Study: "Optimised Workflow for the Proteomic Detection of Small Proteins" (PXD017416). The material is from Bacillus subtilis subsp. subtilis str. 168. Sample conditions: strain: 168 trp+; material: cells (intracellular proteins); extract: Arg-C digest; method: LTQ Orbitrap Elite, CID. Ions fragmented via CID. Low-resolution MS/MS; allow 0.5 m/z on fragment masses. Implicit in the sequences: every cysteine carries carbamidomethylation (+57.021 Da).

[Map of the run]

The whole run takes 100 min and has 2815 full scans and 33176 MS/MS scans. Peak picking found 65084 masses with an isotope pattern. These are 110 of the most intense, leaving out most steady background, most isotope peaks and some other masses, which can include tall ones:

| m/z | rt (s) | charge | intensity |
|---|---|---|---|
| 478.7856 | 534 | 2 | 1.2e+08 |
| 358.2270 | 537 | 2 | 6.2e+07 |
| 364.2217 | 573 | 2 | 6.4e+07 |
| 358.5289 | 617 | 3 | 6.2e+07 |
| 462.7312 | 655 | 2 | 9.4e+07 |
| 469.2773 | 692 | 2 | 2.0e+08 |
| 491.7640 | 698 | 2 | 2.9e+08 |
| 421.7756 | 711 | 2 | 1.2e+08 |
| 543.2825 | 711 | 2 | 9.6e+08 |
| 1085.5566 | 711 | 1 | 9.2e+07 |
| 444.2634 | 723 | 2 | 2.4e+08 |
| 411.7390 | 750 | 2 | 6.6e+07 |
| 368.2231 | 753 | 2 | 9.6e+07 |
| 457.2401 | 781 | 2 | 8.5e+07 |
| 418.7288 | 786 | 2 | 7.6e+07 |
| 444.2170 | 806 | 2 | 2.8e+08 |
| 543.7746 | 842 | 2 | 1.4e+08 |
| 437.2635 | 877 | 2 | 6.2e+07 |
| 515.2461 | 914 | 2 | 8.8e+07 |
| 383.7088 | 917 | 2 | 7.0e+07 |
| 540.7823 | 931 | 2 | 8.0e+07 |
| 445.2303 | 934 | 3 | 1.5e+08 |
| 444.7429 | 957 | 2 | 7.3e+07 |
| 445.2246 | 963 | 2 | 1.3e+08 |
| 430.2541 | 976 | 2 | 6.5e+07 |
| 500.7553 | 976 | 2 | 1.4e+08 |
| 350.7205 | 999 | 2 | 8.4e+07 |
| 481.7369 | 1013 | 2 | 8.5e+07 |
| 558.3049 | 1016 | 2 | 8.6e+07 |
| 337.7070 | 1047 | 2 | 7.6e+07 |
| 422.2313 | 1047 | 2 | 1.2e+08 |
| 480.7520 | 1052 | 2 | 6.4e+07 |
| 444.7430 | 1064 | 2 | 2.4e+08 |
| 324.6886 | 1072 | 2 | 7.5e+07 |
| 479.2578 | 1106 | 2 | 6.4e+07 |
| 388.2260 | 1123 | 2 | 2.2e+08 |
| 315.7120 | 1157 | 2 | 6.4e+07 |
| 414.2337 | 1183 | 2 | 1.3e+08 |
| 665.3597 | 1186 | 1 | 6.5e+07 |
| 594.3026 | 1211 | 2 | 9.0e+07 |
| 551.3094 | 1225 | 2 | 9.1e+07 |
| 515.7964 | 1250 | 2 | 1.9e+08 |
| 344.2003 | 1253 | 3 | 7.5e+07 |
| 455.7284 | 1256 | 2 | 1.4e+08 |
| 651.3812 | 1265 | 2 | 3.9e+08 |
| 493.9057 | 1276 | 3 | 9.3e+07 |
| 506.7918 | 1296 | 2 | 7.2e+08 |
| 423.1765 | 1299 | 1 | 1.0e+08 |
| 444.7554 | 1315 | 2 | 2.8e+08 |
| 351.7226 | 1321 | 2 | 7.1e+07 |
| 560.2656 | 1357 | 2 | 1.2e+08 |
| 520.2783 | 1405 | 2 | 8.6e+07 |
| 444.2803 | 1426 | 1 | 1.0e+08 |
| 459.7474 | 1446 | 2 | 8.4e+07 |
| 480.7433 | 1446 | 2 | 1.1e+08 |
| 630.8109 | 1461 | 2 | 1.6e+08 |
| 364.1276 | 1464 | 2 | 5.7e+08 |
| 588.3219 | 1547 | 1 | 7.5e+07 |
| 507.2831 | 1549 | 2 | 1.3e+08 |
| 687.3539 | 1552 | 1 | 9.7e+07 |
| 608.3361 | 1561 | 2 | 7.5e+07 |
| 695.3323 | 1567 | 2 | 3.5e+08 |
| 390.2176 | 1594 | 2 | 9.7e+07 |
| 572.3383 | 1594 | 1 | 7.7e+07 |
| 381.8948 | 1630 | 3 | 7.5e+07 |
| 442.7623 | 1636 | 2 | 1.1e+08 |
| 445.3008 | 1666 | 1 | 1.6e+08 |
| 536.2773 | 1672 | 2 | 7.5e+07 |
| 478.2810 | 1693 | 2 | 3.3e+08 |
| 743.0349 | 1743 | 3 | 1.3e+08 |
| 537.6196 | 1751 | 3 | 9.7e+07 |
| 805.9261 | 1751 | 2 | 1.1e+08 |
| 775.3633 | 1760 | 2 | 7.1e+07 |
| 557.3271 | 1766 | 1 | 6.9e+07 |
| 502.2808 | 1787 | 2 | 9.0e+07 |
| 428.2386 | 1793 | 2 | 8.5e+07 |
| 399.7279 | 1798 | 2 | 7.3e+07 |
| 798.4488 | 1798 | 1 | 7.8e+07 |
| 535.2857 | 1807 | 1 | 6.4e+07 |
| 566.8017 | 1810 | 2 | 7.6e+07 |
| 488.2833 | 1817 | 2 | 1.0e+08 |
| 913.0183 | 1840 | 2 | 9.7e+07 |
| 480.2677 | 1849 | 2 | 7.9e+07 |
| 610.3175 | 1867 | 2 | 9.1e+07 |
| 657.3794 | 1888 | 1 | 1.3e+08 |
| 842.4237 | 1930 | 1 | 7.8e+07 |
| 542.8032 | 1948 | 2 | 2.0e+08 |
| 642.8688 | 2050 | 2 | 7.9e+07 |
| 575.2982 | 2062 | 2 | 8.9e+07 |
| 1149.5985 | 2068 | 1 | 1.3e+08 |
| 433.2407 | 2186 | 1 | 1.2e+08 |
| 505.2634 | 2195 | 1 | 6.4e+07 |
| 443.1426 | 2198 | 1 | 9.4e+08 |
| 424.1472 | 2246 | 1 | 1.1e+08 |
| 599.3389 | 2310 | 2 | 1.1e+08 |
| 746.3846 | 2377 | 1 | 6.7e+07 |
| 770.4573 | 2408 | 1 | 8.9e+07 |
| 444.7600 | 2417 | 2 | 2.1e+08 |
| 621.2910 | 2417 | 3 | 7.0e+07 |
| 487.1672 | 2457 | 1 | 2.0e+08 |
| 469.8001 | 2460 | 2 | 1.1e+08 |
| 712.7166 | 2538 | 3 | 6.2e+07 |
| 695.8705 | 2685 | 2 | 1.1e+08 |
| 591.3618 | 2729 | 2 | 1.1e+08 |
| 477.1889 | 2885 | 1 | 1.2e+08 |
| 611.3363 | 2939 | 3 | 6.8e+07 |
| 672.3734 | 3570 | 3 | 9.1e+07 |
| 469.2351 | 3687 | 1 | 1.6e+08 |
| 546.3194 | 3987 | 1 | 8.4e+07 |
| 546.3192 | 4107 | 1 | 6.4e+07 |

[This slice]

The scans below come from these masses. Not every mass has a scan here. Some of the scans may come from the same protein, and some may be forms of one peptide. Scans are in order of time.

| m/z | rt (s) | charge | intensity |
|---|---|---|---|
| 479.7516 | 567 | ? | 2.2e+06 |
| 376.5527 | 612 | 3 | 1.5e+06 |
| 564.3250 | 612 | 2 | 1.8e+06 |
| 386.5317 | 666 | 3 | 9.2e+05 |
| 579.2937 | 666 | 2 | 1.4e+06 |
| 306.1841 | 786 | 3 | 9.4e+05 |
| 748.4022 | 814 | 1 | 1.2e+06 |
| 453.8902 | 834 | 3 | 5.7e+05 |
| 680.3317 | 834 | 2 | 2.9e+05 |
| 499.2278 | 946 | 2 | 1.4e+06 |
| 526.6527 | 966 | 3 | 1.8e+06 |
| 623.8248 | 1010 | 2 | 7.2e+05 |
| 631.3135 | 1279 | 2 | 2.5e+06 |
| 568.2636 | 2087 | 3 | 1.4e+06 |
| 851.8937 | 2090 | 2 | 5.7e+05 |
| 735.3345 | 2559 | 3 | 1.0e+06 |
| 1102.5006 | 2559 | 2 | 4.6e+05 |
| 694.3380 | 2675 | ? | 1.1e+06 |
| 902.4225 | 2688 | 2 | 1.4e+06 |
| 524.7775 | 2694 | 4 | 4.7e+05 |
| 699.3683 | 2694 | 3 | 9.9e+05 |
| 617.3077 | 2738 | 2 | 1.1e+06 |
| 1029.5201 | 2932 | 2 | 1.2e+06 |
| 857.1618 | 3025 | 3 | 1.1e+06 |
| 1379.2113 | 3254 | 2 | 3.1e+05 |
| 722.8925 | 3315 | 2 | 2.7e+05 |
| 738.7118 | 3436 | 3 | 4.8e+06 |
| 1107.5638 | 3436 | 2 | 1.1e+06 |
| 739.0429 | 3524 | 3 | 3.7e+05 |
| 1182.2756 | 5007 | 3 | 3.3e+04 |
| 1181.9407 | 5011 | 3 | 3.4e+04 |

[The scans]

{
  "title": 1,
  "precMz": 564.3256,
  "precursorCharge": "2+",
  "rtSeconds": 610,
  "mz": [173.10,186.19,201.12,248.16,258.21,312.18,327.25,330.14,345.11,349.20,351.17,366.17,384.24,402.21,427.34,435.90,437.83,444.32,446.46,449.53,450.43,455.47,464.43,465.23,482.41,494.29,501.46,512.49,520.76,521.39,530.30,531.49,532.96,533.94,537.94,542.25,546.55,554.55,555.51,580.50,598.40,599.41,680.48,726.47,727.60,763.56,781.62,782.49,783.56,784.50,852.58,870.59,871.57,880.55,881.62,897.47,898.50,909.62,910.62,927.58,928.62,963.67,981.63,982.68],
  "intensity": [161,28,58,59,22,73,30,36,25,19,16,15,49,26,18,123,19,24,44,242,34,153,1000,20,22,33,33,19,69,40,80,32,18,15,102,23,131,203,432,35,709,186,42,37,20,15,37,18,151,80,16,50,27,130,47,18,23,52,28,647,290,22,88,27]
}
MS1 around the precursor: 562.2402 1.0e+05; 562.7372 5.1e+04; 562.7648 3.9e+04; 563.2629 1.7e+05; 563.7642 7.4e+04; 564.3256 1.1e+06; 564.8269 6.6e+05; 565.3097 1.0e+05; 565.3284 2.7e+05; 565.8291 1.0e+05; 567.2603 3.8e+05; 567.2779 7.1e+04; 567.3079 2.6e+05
Candidate peptides:
1. SIGSGKPGPVTK (almost certain, 99%)
Source protein: D-alanine aminotransferase (dat, O07597)
Assigned peaks:
* 173.10 = a2
* 201.12 = b2
* 248.16 = y2
* 258.21 = b3
* 327.25 = b4-H2O
* 345.11 = b4
* 384.24 = b5-H2O
* 402.21 = b5
* 435.90 = y9++
* 444.32 = y4
* 455.47 = y10-H2O++
* 464.43 = y10++
* 501.46 = y5
* 530.30 = b6
* 531.49 = b6 isotope
* 555.51 = p-H2O++
* 598.40 = y6
* 599.41 = y6 isotope
* 726.47 = y7
* 727.60 = y7 isotope
* 781.62 = b9
* 782.49 = b9 isotope
* 783.56 = y8
* 784.50 = y8 isotope
* 870.59 = y9
* 871.57 = y9 isotope
* 880.55 = b10
* 881.62 = b10 isotope
* 909.62 = y10-H2O
* 927.58 = y10
* 928.62 = y10 isotope
* 963.67 = b11-H2O
* 981.63 = b11
* 982.68 = b11 isotope

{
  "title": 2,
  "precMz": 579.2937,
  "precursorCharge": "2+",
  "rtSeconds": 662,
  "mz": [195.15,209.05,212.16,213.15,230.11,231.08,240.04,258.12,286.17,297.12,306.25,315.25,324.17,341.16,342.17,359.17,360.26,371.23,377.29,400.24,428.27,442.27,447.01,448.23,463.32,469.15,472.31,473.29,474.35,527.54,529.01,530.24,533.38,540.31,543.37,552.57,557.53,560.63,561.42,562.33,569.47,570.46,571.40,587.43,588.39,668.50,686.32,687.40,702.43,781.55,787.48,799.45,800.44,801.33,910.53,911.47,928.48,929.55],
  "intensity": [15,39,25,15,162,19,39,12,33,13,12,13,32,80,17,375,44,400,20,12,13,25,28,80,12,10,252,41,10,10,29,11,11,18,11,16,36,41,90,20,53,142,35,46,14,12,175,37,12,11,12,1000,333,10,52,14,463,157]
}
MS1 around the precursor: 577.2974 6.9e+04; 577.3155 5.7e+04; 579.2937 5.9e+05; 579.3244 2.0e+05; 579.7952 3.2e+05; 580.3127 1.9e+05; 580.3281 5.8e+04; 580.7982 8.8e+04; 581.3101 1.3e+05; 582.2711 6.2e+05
Candidate peptides:
1. TKEPDDTPVR (almost certain, 99%)
Source protein: DEAD-box ATP-dependent RNA helicase CshA (cshA, P96614)
Assigned peaks:
* 212.16 = b2-H2O
* 230.11 = b2
* 341.16 = b3-H2O
* 359.17 = b3
* 360.26 = b3 isotope
* 371.23 = y3
* 472.31 = y4
* 473.29 = y4 isotope
* 529.01 = y9++
* 569.47 = y5-H2O
* 570.46 = p-H2O++
* 587.43 = y5
* 588.39 = y5 isotope
* 686.32 = b6
* 687.40 = b6 isotope
* 799.45 = y7
* 800.44 = y7 isotope
* 910.53 = y8-H2O
* 928.48 = y8
* 929.55 = y8 isotope

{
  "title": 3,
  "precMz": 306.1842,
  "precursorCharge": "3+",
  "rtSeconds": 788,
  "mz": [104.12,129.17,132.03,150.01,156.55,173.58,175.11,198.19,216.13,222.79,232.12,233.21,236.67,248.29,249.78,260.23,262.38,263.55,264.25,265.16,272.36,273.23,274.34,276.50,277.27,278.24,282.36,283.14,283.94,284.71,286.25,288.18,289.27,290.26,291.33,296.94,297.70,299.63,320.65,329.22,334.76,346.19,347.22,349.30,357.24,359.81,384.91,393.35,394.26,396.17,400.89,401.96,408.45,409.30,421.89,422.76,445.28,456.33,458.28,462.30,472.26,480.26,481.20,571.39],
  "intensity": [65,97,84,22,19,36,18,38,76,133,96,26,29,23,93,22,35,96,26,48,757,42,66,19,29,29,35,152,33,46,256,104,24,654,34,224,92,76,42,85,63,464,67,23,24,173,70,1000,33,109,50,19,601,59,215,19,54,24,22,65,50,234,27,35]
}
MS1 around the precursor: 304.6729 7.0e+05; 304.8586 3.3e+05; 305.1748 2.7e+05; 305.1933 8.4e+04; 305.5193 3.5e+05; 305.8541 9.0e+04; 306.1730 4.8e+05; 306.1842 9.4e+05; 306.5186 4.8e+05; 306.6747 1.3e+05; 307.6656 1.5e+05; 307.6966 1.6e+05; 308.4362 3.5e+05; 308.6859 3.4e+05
Candidate peptides:
1. MKVLVNGR (almost certain, 99%)
Source protein: D-alanine aminotransferase (dat, O07597)
Assigned peaks:
* 175.11 = y1
* 232.12 = y2
* 260.23 = b2
* 286.25 = b5++
* 329.22 = y6++ or y3-NH3
* 346.19 = y3
* 393.35 = y7++
* 445.28 = y4
* 472.26 = b4
* 571.39 = b5

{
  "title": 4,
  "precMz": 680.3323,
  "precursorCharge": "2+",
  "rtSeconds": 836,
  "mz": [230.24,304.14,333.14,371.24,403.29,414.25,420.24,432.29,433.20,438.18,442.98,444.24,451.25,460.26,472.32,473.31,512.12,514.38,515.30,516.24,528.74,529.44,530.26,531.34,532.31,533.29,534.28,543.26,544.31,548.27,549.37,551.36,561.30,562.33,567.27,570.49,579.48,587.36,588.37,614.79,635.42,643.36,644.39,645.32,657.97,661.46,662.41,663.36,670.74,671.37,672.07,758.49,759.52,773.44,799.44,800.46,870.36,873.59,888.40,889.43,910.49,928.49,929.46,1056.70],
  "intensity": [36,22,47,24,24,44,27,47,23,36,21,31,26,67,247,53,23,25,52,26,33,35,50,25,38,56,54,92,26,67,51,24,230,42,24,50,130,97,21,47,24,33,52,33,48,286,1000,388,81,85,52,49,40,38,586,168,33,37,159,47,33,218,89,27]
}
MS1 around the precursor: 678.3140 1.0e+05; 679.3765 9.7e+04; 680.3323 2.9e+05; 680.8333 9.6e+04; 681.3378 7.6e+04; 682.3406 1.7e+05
Against scan 2, this peptide measures about 202.08 Da heavier. The peaks in common include that scan's y3, y4, y5, y7 and y8. Shifted by that mass: that scan's b2 to 432.29 (b4 here), b3 to 561.30 (b5 here), b6 to 888.40 (b8 here).
Candidate peptides:
1. MATKEPDDTPVR (almost certain, 99%)
Source protein: DEAD-box ATP-dependent RNA helicase CshA (cshA, P96614)
Assigned peaks:
* 304.14 = b3
* 371.24 = y3
* 414.25 = b4-H2O
* 432.29 = b4
* 472.32 = y4
* 473.31 = y4 isotope
* 533.29 = a5
* 543.26 = b5-H2O
* 561.30 = b5
* 562.33 = b5 isotope
* 579.48 = y10++
* 587.36 = y5
* 588.37 = y5 isotope
* 671.37 = p-H2O++
* 773.44 = b7
* 799.44 = y7
* 800.46 = y7 isotope
* 870.36 = b8-H2O
* 888.40 = b8
* 889.43 = b8 isotope
* 910.49 = y8-H2O
* 928.49 = y8
* 929.46 = y8 isotope

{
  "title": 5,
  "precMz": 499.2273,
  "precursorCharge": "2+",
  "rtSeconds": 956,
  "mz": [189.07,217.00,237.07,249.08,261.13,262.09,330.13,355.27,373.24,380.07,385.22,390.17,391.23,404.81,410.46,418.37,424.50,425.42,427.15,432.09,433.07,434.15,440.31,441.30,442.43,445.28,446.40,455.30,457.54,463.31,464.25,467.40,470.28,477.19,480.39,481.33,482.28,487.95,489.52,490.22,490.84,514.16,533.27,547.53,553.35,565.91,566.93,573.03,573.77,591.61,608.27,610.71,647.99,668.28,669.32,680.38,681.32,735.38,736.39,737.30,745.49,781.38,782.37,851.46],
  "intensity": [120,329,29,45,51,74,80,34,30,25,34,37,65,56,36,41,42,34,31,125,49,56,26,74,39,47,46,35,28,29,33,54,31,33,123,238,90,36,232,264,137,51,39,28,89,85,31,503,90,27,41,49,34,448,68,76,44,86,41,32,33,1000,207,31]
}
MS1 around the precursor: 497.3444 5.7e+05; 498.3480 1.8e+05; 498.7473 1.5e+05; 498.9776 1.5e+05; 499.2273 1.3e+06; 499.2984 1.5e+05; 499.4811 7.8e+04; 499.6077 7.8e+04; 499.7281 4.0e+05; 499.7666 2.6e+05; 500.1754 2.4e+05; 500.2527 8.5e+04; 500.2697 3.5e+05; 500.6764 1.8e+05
Candidate peptides:
1. SEIDYENK (almost certain, 99%)
Source protein: Histidine--tRNA ligase (hisS, O32039)
Assigned peaks:
* 189.07 = a2
* 217.00 = b2
* 261.13 = y2
* 330.13 = b3
* 390.17 = y3
* 427.15 = b4-H2O
* 445.28 = b4
* 490.22 = p-H2O++
* 553.35 = y4
* 608.27 = b5
* 668.28 = y5
* 669.32 = y5 isotope
* 737.30 = b6
* 781.38 = y6
* 782.37 = y6 isotope
* 851.46 = b7

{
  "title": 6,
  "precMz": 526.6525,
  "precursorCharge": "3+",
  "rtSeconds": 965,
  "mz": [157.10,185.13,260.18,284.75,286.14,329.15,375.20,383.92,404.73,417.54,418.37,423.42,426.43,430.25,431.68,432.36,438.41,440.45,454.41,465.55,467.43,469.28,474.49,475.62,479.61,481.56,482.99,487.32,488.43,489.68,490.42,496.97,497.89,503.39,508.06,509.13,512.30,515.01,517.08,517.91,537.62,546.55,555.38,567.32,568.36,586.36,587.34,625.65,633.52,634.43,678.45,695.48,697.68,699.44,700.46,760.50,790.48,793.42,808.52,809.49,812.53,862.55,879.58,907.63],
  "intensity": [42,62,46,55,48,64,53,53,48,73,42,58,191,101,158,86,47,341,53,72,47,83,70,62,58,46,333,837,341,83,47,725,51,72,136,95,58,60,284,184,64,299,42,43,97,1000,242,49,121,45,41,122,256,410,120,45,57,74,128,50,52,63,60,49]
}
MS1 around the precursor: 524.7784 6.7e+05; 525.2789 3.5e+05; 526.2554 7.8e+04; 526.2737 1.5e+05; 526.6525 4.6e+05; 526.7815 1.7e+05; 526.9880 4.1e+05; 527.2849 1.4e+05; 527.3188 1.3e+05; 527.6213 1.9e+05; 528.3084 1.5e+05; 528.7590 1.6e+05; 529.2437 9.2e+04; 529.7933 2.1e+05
Candidate peptides:
1. ALKKNPNIIVGTPGR (almost certain, 99%)
Source protein: DEAD-box ATP-dependent RNA helicase CshA (cshA, P96614)
Assigned peaks:
* 185.13 = b2
* 329.15 = y3
* 423.42 = b4-H2O
* 430.25 = y4
* 431.68 = b8-H2O++ or b8-NH3++
* 440.45 = b8++
* 469.28 = y5-H2O
* 487.32 = y5
* 488.43 = y5 isotope
* 496.97 = b9++
* 512.30 = y10++
* 546.55 = b10++
* 555.38 = b5
* 568.36 = y6-H2O
* 586.36 = y6
* 587.34 = y6 isotope
* 625.65 = b12++
* 633.52 = y12++
* 697.68 = y13++
* 699.44 = y7
* 700.46 = y7 isotope
* 812.53 = y8
* 879.58 = b8

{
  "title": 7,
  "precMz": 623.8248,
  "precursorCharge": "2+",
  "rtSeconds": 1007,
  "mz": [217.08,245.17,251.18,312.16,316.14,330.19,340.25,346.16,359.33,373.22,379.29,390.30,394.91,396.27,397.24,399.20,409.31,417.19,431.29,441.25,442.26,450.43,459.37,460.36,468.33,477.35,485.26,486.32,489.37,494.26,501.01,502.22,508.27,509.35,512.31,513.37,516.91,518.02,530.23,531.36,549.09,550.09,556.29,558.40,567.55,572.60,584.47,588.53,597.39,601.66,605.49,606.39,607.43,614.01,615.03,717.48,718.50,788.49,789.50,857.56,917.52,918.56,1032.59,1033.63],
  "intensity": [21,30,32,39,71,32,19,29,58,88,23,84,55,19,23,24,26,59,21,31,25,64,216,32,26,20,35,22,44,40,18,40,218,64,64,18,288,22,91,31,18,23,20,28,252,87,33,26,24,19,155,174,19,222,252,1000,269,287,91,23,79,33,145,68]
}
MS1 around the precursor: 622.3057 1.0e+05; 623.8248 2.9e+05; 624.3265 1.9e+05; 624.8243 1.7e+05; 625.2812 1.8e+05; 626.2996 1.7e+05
Candidate peptides:
1. LTDEAPMVSKR (almost certain, 99%)
Source protein: DEAD-box ATP-dependent RNA helicase CshA (cshA, P96614)
Assigned peaks:
* 312.16 = b3-H2O
* 330.19 = b3
* 359.33 = y6++
* 373.22 = y3-NH3
* 390.30 = y3
* 394.91 = y7++
* 431.29 = a4
* 441.25 = b4-H2O
* 459.37 = b4 or y8++
* 489.37 = y4
* 512.31 = b5-H2O
* 513.37 = b5-H2O isotope
* 516.91 = y9++
* 530.23 = b5
* 531.36 = b5 isotope
* 567.55 = y10++
* 615.03 = p-H2O++
* 717.48 = y6
* 718.50 = y6 isotope
* 788.49 = y7
* 789.50 = y7 isotope
* 857.56 = b8
* 917.52 = y8
* 918.56 = y8 isotope
* 1032.59 = y9
* 1033.63 = y9 isotope

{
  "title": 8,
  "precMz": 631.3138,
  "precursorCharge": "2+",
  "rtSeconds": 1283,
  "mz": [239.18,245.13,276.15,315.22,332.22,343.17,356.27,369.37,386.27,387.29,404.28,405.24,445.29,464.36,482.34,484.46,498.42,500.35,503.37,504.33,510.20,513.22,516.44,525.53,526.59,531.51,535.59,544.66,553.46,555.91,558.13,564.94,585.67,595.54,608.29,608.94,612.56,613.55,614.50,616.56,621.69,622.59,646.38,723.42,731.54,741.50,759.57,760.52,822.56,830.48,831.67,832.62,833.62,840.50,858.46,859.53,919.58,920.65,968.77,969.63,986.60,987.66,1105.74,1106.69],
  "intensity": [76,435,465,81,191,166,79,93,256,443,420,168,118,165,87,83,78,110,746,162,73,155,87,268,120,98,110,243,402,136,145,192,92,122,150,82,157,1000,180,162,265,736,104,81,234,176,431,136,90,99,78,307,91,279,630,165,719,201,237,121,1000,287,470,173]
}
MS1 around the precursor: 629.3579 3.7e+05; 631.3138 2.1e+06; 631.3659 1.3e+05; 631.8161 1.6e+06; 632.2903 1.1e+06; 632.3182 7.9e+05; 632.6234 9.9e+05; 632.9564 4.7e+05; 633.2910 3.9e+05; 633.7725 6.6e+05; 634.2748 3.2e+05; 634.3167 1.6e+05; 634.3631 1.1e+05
Candidate peptides:
1. GVGESTDIVQKE (almost certain, 99%)
Source protein: Histidine--tRNA ligase (hisS, O32039)
Assigned peaks:
* 276.15 = y2
* 315.22 = a4
* 343.17 = b4
* 386.27 = y3-H2O
* 404.28 = y3
* 503.37 = y4
* 504.33 = y4 isotope
* 513.22 = b6-H2O
* 531.51 = b6
* 553.46 = y10++
* 616.56 = y5
* 622.59 = p-H2O++
* 646.38 = b7
* 731.54 = y6
* 741.50 = b8-H2O
* 759.57 = b8
* 760.52 = b8 isotope
* 832.62 = y7
* 833.62 = y7 isotope
* 840.50 = b9-H2O
* 858.46 = b9
* 859.53 = b9 isotope
* 919.58 = y8
* 920.65 = y8 isotope
* 986.60 = b10
* 987.66 = b10 isotope
* 1105.74 = y10
* 1106.69 = y10 isotope

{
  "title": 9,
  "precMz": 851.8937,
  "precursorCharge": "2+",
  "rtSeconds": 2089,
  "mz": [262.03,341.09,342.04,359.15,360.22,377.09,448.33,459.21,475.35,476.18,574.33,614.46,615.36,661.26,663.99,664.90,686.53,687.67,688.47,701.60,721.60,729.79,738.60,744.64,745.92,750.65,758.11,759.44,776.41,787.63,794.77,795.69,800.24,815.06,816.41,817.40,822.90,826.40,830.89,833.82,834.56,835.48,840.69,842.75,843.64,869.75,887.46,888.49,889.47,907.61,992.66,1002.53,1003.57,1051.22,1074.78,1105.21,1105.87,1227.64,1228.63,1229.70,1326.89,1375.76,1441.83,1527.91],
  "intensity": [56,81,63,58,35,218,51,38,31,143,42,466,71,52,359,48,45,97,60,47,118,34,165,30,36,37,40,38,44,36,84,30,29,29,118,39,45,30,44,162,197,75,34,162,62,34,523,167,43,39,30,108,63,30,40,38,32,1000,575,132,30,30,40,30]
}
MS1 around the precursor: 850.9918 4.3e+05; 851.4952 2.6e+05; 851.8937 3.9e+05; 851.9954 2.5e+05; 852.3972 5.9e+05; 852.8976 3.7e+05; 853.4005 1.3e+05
Candidate peptides:
1. NFDVPQDPESYVHR (almost certain, 99%)
Source protein: DEAD-box ATP-dependent RNA helicase CshA (cshA, P96614)
Assigned peaks:
* 262.03 = b2
* 359.15 = b3-H2O
* 377.09 = b3
* 448.33 = a4
* 459.21 = b4-NH3
* 476.18 = b4
* 574.33 = y4
* 614.46 = y10++
* 661.26 = y5
* 663.99 = y11++
* 721.60 = y12++
* 794.77 = y13++
* 816.41 = b7
* 817.40 = b7 isotope
* 842.75 = p-H2O++
* 887.46 = y7
* 888.49 = y7 isotope
* 1002.53 = y8
* 1003.57 = y8 isotope
* 1227.64 = y10
* 1228.63 = y10 isotope
* 1441.83 = y12

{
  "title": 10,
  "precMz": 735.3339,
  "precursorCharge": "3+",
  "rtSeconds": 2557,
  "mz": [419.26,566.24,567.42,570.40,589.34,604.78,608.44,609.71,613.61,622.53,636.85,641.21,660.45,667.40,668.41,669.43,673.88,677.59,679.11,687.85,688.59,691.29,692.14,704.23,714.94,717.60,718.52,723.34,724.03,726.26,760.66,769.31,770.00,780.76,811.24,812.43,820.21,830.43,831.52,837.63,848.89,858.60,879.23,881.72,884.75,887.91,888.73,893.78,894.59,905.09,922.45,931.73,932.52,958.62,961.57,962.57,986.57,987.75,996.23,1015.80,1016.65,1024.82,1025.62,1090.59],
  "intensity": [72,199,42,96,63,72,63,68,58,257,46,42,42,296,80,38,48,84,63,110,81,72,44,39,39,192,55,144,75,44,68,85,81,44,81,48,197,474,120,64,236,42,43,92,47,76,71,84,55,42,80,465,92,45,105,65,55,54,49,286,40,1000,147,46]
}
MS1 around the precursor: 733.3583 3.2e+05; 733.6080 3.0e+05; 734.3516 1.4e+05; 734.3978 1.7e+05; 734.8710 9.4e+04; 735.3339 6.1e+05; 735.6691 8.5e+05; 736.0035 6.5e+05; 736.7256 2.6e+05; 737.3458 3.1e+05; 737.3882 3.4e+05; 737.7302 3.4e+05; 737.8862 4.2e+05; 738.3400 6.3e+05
Relative to scan 8, this peptide measures about 942.37 Da heavier. Shared peaks include that scan's b9 and b10. Moved by the same mass, divided by the ion's charge: that scan's y10++ to 1024.82 (y17++ here).
Candidate peptides:
1. GVGESTDIVQKEMYTFEDR (highly likely, 90%)
Source protein: Histidine--tRNA ligase (hisS, O32039)
Assigned peaks:
* 419.26 = y3
* 566.24 = y4
* 567.42 = y4 isotope
* 622.53 = b12++
* 667.40 = y5
* 668.41 = y5 isotope
* 673.88 = y10++
* 687.85 = b13++
* 723.34 = y11++
* 769.31 = b14++
* 820.21 = b15++
* 830.43 = y6
* 831.52 = y6 isotope
* 837.63 = y13++
* 858.60 = b9
* 893.78 = b16++
* 931.73 = y15++
* 961.57 = y7
* 962.57 = y7 isotope
* 986.57 = b10
* 996.23 = y16++
* 1015.80 = b18++ or y17-H2O++
* 1024.82 = y17++
* 1090.59 = y8

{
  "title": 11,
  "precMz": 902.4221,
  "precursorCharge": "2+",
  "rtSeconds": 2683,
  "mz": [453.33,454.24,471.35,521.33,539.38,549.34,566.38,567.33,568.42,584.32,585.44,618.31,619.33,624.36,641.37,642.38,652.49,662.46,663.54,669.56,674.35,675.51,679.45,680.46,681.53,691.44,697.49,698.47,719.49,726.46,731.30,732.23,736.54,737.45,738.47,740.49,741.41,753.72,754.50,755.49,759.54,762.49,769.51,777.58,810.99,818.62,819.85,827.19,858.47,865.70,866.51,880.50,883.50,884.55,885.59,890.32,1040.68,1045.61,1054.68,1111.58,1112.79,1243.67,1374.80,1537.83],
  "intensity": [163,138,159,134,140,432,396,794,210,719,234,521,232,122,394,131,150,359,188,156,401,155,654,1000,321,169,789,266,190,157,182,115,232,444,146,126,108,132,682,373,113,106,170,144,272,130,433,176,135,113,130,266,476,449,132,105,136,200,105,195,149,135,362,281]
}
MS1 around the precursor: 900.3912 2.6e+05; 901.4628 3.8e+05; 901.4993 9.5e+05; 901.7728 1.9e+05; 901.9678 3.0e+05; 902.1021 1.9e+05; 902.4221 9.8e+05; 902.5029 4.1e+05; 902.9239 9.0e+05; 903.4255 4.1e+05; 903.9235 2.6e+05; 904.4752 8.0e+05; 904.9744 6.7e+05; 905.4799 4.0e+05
Against scan 8, the neutral mass is about 542.22 Da heavier. The peaks in common include scan 8's b8 and b9. Moved by the same mass: scan 8's y2 to 818.62 (y6 here), y4 to 1045.61 (y8 here), y7 to 1374.80 (y11 here).
Candidate peptides:
1. GVGESTDIVQKEMYTF (almost certain, 99%)
Source protein: Histidine--tRNA ligase (hisS, O32039)
Assigned peaks:
* 759.54 = b8
* 818.62 = y6
* 858.47 = b9
* 1045.61 = y8
* 1243.67 = b12
* 1374.80 = y11
* 1537.83 = b14

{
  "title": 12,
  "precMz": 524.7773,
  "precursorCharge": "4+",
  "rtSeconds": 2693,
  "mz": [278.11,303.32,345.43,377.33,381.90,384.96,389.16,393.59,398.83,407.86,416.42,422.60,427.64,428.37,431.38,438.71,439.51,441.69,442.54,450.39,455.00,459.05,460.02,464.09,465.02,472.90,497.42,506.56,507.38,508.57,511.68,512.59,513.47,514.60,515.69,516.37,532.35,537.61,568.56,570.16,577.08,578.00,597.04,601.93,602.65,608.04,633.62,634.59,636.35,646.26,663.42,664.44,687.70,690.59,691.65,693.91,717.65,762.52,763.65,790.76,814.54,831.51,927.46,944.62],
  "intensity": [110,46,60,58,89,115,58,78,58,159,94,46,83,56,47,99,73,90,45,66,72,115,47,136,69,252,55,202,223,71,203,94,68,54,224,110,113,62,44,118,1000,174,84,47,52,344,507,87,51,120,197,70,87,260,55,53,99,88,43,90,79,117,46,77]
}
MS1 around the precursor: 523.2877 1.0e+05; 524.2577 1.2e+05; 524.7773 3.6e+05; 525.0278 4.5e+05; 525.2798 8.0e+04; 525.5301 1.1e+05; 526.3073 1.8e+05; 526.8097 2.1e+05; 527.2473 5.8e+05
Candidate peptides:
1. CDIKSLNLLYNVMTKQR (almost certain, 99%)
Source protein: D-alanine aminotransferase (dat, O07597)
Assigned peaks:
* 303.32 = y2
* 381.90 = y6++
* 389.16 = b3
* 416.42 = b7++
* 431.38 = y3
* 472.90 = b8++
* 532.35 = y4
* 577.08 = y9++
* 608.04 = y15+++
* 633.62 = y10++
* 646.26 = y16+++ or y5-NH3
* 663.42 = y5
* 664.44 = y5 isotope
* 690.59 = y11++
* 717.65 = b12++
* 762.52 = y6
* 763.65 = y6 isotope
* 790.76 = y13++
* 831.51 = b7
* 944.62 = b8

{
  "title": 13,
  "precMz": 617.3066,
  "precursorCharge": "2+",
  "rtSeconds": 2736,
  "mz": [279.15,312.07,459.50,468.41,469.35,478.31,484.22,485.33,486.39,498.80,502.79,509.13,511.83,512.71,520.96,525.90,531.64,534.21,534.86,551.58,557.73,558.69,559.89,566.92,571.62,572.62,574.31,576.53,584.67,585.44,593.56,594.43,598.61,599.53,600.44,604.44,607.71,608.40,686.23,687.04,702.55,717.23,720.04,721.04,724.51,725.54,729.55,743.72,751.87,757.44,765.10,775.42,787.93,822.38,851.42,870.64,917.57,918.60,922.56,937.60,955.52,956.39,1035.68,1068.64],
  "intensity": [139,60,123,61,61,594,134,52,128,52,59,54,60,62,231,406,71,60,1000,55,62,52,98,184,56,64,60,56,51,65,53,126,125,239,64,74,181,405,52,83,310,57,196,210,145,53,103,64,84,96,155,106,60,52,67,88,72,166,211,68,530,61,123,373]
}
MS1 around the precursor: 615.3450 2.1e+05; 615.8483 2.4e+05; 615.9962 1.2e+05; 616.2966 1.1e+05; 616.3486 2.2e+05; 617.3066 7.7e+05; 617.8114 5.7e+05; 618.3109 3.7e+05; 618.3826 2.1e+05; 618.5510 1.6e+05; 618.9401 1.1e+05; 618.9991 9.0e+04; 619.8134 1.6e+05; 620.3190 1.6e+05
Candidate peptides:
1. TPIFEHTELF (almost certain, 99%)
Source protein: Histidine--tRNA ligase (hisS, O32039)
Assigned peaks:
* 279.15 = y2
* 459.50 = b4
* 478.31 = b8++
* 534.86 = b9++
* 566.92 = y9++
* 608.40 = p-H2O++
* 757.44 = y6-H2O
* 775.42 = y6
* 922.56 = y7
* 937.60 = b8-H2O
* 955.52 = b8
* 956.39 = b8 isotope
* 1035.68 = y8
* 1068.64 = b9

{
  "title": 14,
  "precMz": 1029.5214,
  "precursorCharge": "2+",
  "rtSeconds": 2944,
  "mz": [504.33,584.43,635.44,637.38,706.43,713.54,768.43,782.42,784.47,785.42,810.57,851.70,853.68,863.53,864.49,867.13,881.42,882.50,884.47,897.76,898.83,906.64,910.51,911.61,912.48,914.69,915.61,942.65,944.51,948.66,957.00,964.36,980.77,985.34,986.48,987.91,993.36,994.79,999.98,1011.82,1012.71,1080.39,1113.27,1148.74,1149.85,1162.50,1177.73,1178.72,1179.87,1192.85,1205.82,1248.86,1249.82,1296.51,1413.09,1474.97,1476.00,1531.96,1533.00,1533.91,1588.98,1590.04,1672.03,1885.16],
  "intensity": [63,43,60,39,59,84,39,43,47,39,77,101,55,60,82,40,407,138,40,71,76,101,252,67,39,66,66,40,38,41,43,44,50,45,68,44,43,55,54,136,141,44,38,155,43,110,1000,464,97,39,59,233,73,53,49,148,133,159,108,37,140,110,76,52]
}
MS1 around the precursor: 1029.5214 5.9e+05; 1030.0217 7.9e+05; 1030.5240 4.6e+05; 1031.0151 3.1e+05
Candidate peptides:
1. VEQIGGPEAPGIGFAMSIER (almost certain, 99%)
Source protein: Histidine--tRNA ligase (hisS, O32039)
Assigned peaks:
* 504.33 = y4
* 584.43 = b6
* 635.44 = y5
* 706.43 = y6
* 810.57 = b8
* 851.70 = y17++
* 863.53 = b9-H2O
* 864.49 = b9-NH3
* 881.42 = b9
* 882.50 = b9 isotope
* 906.64 = y18-H2O++
* 910.51 = y8
* 911.61 = y8 isotope
* 1148.74 = b12
* 1149.85 = b12 isotope
* 1177.73 = y11
* 1178.72 = y11 isotope
* 1205.82 = b13
* 1248.86 = y12
* 1249.82 = y12 isotope
* 1474.97 = y14
* 1476.00 = y14 isotope
* 1531.96 = y15
* 1533.00 = y15 isotope
* 1588.98 = y16
* 1590.04 = y16 isotope

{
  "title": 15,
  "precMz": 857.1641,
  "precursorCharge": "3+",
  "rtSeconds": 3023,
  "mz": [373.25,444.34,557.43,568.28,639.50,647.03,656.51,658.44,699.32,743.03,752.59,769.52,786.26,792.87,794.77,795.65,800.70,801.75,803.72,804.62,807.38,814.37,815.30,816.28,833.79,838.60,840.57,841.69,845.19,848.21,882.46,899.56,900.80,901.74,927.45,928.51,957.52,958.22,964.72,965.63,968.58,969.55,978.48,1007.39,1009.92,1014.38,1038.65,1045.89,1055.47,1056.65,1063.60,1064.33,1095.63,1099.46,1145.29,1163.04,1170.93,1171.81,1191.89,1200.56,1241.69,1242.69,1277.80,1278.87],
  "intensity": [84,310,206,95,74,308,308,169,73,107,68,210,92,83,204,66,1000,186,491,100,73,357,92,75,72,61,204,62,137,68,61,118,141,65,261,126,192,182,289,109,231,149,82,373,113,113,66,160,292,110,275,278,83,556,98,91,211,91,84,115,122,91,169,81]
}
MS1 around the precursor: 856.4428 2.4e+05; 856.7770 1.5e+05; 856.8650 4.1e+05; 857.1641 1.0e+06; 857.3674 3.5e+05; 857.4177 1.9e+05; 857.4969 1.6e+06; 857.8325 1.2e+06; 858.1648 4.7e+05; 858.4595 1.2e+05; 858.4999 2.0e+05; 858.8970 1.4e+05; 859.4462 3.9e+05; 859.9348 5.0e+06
Candidate peptides:
1. GIPLVEKINPESPNIQAIVIAPTR (highly likely, 90%)
Source protein: DEAD-box ATP-dependent RNA helicase CshA (cshA, P96614)
Assigned peaks:
* 373.25 = y3
* 444.34 = y4
* 557.43 = y5
* 647.03 = y12++
* 656.51 = y6
* 752.59 = y7-NH3
* 769.52 = y7
* 800.70 = y22+++
* 803.72 = y15++
* 840.57 = y8
* 841.69 = y8 isotope
* 957.52 = b18++
* 964.72 = b9
* 965.63 = b9 isotope
* 968.58 = y9
* 969.55 = y9 isotope
* 1007.39 = b19++
* 1045.89 = y19++
* 1063.60 = b20++
* 1099.46 = b21++
* 1200.56 = y22++
* 1277.80 = b12
* 1278.87 = b12 isotope

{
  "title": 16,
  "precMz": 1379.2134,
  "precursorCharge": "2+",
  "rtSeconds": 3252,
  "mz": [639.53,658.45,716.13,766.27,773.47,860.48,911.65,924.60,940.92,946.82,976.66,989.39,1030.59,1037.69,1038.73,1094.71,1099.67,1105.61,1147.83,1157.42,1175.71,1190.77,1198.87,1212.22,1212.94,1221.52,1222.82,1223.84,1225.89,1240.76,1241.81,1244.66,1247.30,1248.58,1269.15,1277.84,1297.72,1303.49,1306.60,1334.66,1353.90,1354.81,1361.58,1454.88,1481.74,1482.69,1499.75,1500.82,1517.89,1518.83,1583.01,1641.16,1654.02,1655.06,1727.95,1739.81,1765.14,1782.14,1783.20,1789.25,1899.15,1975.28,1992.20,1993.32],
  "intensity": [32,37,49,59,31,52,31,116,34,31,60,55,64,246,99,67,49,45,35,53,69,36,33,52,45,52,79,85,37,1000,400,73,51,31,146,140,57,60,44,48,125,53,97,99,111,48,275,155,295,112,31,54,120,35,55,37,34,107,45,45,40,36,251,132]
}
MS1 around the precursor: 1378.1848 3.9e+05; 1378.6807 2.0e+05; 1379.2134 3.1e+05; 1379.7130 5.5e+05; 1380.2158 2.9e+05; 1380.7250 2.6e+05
Candidate peptides:
1. MGFEEATPIQAQTIPLGLSNKDVIGQ (almost certain, 99%)
Source protein: DEAD-box ATP-dependent RNA helicase CshA (cshA, P96614)
Assigned peaks:
* 766.27 = b7
* 773.47 = y7
* 860.48 = y8
* 976.66 = b9
* 1030.59 = y10
* 1175.71 = b11
* 1222.82 = y12-H2O
* 1223.84 = y12-NH3
* 1240.76 = y12
* 1241.81 = y12 isotope
* 1277.84 = b24++
* 1353.90 = y13
* 1354.81 = y13 isotope
* 1454.88 = y14
* 1499.75 = b14-H2O
* 1517.89 = b14
* 1518.83 = b14 isotope
* 1583.01 = y15
* 1654.02 = y16
* 1655.06 = y16 isotope
* 1727.95 = b16
* 1765.14 = y17-NH3
* 1782.14 = y17
* 1783.20 = y17 isotope
* 1975.28 = y19-NH3
* 1992.20 = y19
* 1993.32 = y19 isotope

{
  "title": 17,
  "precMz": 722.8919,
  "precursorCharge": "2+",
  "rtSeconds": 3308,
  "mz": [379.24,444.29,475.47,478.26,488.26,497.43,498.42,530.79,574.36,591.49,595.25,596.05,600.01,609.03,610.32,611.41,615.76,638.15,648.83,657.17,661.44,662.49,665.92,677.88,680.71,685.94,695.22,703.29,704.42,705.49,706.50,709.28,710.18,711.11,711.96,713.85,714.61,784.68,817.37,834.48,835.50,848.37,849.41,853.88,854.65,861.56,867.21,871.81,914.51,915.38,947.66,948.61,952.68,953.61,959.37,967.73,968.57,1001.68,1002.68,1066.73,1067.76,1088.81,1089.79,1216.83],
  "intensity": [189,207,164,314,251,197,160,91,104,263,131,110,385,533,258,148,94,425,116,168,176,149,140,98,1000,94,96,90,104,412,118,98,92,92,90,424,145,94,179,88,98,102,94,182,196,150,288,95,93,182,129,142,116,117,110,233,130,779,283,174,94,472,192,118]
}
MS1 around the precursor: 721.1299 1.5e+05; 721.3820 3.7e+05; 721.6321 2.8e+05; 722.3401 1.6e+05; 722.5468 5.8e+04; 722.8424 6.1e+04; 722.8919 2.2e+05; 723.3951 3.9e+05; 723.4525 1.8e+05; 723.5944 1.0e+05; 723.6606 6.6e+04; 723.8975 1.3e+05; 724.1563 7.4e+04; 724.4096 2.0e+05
Candidate peptides:
1. DIQSPELAIVFGR (almost certain, 99%)
Source protein: DEAD-box ATP-dependent RNA helicase CshA (cshA, P96614)
Assigned peaks:
* 379.24 = y3
* 444.29 = b4
* 478.26 = y4
* 591.49 = y5
* 609.03 = y11++
* 713.85 = p-H2O++
* 854.65 = b8
* 967.73 = b9
* 968.57 = b9 isotope
* 1001.68 = y9
* 1002.68 = y9 isotope
* 1066.73 = b10
* 1067.76 = b10 isotope
* 1088.81 = y10
* 1089.79 = y10 isotope
* 1216.83 = y11

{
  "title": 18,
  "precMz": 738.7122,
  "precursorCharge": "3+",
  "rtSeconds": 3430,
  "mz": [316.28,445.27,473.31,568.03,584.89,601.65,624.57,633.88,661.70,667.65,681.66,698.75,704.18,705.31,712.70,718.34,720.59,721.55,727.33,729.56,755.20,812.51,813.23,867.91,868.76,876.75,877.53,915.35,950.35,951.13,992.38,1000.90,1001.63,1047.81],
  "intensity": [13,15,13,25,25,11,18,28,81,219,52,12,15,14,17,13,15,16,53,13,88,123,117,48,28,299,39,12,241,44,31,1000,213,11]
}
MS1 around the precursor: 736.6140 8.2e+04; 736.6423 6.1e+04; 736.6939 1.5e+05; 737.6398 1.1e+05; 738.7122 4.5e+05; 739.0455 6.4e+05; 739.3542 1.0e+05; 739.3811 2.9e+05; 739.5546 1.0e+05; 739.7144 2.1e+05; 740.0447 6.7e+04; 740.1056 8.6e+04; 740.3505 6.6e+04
Candidate peptides:
1. TITFQDFNLSSDLMKAINR (almost certain, 99%)
Source protein: DEAD-box ATP-dependent RNA helicase CshA (cshA, P96614)
Assigned peaks:
* 568.03 = y10++
* 633.88 = y16+++
* 661.70 = y17-H2O+++ or y17-NH3+++
* 667.65 = y17+++
* 681.66 = y12++
* 755.20 = y13++
* 812.51 = y14++
* 876.75 = y15++
* 950.35 = y16++ or b8-NH3
* 1000.90 = y17++

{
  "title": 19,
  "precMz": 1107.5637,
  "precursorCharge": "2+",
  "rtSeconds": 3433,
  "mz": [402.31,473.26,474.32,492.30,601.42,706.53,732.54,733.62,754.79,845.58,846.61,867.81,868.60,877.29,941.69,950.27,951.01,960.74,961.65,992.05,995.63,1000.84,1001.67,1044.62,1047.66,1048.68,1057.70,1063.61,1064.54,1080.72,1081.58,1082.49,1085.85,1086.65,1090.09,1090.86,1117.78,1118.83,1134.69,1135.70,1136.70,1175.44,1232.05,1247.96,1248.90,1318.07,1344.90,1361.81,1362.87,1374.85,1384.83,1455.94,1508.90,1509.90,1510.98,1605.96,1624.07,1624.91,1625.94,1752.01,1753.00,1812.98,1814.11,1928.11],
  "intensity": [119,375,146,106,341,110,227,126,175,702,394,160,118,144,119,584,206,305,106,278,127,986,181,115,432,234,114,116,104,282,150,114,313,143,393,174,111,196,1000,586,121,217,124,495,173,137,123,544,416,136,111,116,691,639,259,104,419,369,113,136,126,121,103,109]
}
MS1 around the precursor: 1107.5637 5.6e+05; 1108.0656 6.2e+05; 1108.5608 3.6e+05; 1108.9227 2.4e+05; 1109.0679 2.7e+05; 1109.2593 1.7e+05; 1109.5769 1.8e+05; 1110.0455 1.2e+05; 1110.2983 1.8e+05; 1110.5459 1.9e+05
Candidate peptides:
1. TITFQDFNLSSDLMKAINR (almost certain, 99%)
Source protein: DEAD-box ATP-dependent RNA helicase CshA (cshA, P96614)
Assigned peaks:
* 402.31 = y3
* 473.26 = y4
* 474.32 = y4 isotope
* 601.42 = y5
* 706.53 = b6
* 732.54 = y6
* 733.62 = y6 isotope
* 845.58 = y7
* 846.61 = y7 isotope
* 950.27 = y16++
* 960.74 = y8
* 961.65 = y8 isotope
* 1000.84 = y17++
* 1047.66 = y9
* 1048.68 = y9 isotope
* 1063.61 = b9-NH3
* 1080.72 = b9
* 1081.58 = b9 isotope
* 1134.69 = y10
* 1135.70 = y10 isotope
* 1247.96 = y11
* 1248.90 = y11 isotope
* 1361.81 = y12
* 1362.87 = y12 isotope
* 1508.90 = y13
* 1509.90 = y13 isotope
* 1605.96 = y14-H2O
* 1624.07 = y14
* 1624.91 = y14 isotope
* 1752.01 = y15
* 1753.00 = y15 isotope
* 1812.98 = b16
* 1814.11 = b16 isotope

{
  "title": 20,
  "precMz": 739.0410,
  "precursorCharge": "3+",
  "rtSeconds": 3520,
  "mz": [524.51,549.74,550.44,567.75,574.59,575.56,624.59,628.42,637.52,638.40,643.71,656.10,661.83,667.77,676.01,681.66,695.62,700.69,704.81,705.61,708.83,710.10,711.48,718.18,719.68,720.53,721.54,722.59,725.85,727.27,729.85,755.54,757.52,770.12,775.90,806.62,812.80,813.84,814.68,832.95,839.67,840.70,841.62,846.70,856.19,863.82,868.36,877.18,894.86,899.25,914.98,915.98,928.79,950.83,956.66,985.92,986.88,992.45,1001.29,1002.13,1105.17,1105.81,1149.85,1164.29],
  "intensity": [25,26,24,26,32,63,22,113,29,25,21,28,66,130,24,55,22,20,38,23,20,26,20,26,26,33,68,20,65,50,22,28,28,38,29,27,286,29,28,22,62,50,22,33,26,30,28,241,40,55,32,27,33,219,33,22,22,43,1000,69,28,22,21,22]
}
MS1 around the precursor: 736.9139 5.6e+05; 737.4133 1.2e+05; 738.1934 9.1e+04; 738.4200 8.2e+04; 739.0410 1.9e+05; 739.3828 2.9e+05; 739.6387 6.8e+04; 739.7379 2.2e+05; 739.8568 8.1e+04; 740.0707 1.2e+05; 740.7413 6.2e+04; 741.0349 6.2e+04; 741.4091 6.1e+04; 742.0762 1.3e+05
Against scan 18, this peptide measures about 0.99 Da heavier. Shared peaks include that scan's y14++, y15++, y17++ and y17+++.
Candidate peptides:
1. TITFQDFN[Deamidated]LSSDLMKAINR (about even, 60%)
2. TITFQDFNLSSDLMKAIN[Deamidated]R (less likely, 25%)
3. TITFQ[Deamidated]DFNLSSDLMKAINR (less likely, 5%)
Source protein: DEAD-box ATP-dependent RNA helicase CshA (cshA, P96614)
Assigned peaks for the first candidate:
* 628.42 = b11++
* 667.77 = y17+++
* 812.80 = y14++
* 877.18 = y15++
* 950.83 = y16++
* 1001.29 = y17++

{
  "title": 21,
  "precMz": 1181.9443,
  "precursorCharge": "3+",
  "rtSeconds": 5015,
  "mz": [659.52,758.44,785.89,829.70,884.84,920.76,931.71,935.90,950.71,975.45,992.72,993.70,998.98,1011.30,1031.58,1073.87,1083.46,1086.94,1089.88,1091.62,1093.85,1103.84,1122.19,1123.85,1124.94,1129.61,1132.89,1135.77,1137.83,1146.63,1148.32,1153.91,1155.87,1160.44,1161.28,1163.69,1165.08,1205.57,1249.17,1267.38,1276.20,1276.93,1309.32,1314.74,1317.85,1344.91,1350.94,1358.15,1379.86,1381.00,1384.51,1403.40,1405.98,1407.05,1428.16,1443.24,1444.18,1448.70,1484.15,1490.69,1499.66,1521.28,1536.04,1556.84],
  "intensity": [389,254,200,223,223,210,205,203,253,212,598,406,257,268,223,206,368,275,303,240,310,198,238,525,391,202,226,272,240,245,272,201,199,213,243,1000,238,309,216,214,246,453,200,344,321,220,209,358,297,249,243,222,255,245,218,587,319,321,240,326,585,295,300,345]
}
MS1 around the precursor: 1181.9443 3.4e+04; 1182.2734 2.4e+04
Candidate peptides:
1. AYEAGAFEAILLR[Deamidated]DGVVTEGTSSNVYAVINGTVR (less likely, 30%)
2. AYEAGAFEAILLRDGVVTEGTSSN[Deamidated]VYAVINGTVR (less likely, 5%)
Source protein: D-alanine aminotransferase (dat, O07597), if the peptide is right
Assigned peaks for the first candidate:
* 659.52 = y6
* 758.44 = y7
* 829.70 = y8
* 884.84 = y17++
* 992.72 = y9
* 993.70 = y9 isotope
* 1083.46 = b21++
* 1091.62 = y10
* 1148.32 = y22++
* 1161.28 = b23-H2O++
* 1205.57 = y11
* 1276.93 = b25++
* 1317.85 = y25++
* 1358.15 = b26++
* 1379.86 = y13
* 1381.00 = y13 isotope
* 1443.24 = b28++
* 1499.66 = b29++
* 1556.84 = b30++

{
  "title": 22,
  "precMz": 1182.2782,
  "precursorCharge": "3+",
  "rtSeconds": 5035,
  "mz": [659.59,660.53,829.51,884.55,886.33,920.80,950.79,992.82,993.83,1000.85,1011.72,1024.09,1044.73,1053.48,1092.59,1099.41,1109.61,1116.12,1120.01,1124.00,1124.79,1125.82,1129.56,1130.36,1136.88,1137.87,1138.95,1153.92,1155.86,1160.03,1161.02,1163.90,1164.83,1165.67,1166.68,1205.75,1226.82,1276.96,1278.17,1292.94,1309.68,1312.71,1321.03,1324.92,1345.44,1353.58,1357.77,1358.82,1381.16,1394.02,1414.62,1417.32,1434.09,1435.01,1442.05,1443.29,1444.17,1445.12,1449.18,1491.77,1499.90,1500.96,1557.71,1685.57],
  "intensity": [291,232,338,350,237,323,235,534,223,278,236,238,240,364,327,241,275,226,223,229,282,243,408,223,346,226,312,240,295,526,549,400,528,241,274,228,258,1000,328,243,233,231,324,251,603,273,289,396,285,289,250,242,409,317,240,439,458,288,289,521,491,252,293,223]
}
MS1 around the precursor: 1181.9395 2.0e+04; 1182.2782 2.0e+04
Candidate peptides:
1. AYEAGAFEAILLRDGVVTEGTSSNVYAVINGTVR isolated at M+2 (less likely, 35%)
2. AYEAGAFEAILLRDGVVTEGTSSN[Deamidated]VYAVINGTVR isolated at M+1 (less likely, 30%)
Source protein: D-alanine aminotransferase (dat, O07597), if the peptide is right
Assigned peaks for the first candidate:
* 659.59 = y6
* 829.51 = y8
* 884.55 = y17++
* 992.82 = y9
* 993.83 = y9 isotope
* 1136.88 = b11
* 1137.87 = b11 isotope
* 1161.02 = b23-H2O++
* 1205.75 = y11
* 1226.82 = b24++
* 1292.94 = y12
* 1357.77 = b26++
* 1417.32 = y27++
* 1434.09 = b28-H2O++

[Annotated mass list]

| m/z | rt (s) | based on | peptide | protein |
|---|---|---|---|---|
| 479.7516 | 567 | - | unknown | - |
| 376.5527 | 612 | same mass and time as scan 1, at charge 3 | SIGSGKPGPVTK | dat |
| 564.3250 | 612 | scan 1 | SIGSGKPGPVTK | dat |
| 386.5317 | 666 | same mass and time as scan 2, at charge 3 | TKEPDDTPVR | cshA |
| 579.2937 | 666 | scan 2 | TKEPDDTPVR | cshA |
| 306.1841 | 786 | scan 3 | MKVLVNGR | dat |
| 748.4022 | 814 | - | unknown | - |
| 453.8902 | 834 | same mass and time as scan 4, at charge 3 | MATKEPDDTPVR | cshA |
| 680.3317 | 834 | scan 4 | MATKEPDDTPVR | cshA |
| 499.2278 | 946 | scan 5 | SEIDYENK | hisS |
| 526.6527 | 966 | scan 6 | ALKKNPNIIVGTPGR | cshA |
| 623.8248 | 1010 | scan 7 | LTDEAPMVSKR | cshA |
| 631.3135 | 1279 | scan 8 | GVGESTDIVQKE | hisS |
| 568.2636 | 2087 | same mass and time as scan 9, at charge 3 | NFDVPQDPESYVHR | cshA |
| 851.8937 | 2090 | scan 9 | NFDVPQDPESYVHR | cshA |
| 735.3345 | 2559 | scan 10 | GVGESTDIVQKEMYTFEDR | hisS |
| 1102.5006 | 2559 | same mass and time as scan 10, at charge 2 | GVGESTDIVQKEMYTFEDR | hisS |
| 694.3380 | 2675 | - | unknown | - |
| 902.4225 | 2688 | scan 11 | GVGESTDIVQKEMYTF | hisS |
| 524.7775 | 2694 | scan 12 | CDIKSLNLLYNVMTKQR | dat |
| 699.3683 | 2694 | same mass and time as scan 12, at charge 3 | CDIKSLNLLYNVMTKQR | dat |
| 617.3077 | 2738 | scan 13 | TPIFEHTELF | hisS |
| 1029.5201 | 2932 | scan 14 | VEQIGGPEAPGIGFAMSIER | hisS |
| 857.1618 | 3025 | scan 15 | GIPLVEKINPESPNIQAIVIAPTR | cshA |
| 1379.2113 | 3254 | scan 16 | MGFEEATPIQAQTIPLGLSNKDVIGQ | cshA |
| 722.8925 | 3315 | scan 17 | DIQSPELAIVFGR | cshA |
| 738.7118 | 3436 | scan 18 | TITFQDFNLSSDLMKAINR | cshA |
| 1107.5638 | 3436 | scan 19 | TITFQDFNLSSDLMKAINR | cshA |
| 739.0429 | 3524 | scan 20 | TITFQDFN[Deamidated]LSSDLMKAINR (site uncertain) | cshA |
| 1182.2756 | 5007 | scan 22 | AYEAGAFEAILLRDGVVTEGTSSNVYAVINGTVR isolated at M+2 (only a guess) | dat, if the peptide is right |
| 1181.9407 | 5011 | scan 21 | AYEAGAFEAILLR[Deamidated]DGVVTEGTSSNVYAVINGTVR (only a guess) | dat, if the peptide is right |

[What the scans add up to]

- Scans 1, 3 and 12: 3 peptides of D-alanine aminotransferase (dat, O07597). These scans cover residues 1-8, 141-157 and 254-265 of its 282 residues. Scans 21 and 22 may belong here too.
- Scans 2, 4, 6, 7, 9, 15, 16, 17, 18, 19 and 20: 9 peptides of DEAD-box ATP-dependent RNA helicase CshA (cshA, P96614). These scans cover residues 2-46, 58-81, 117-131, 237-249, 315-328 and 422-444 of its 494 residues.
- Scans 5, 8, 10, 11, 13 and 14: 6 peptides of Histidine--tRNA ligase (hisS, O32039). These scans cover residues 41-50, 53-71, 293-312 and 359-366 of its 424 residues.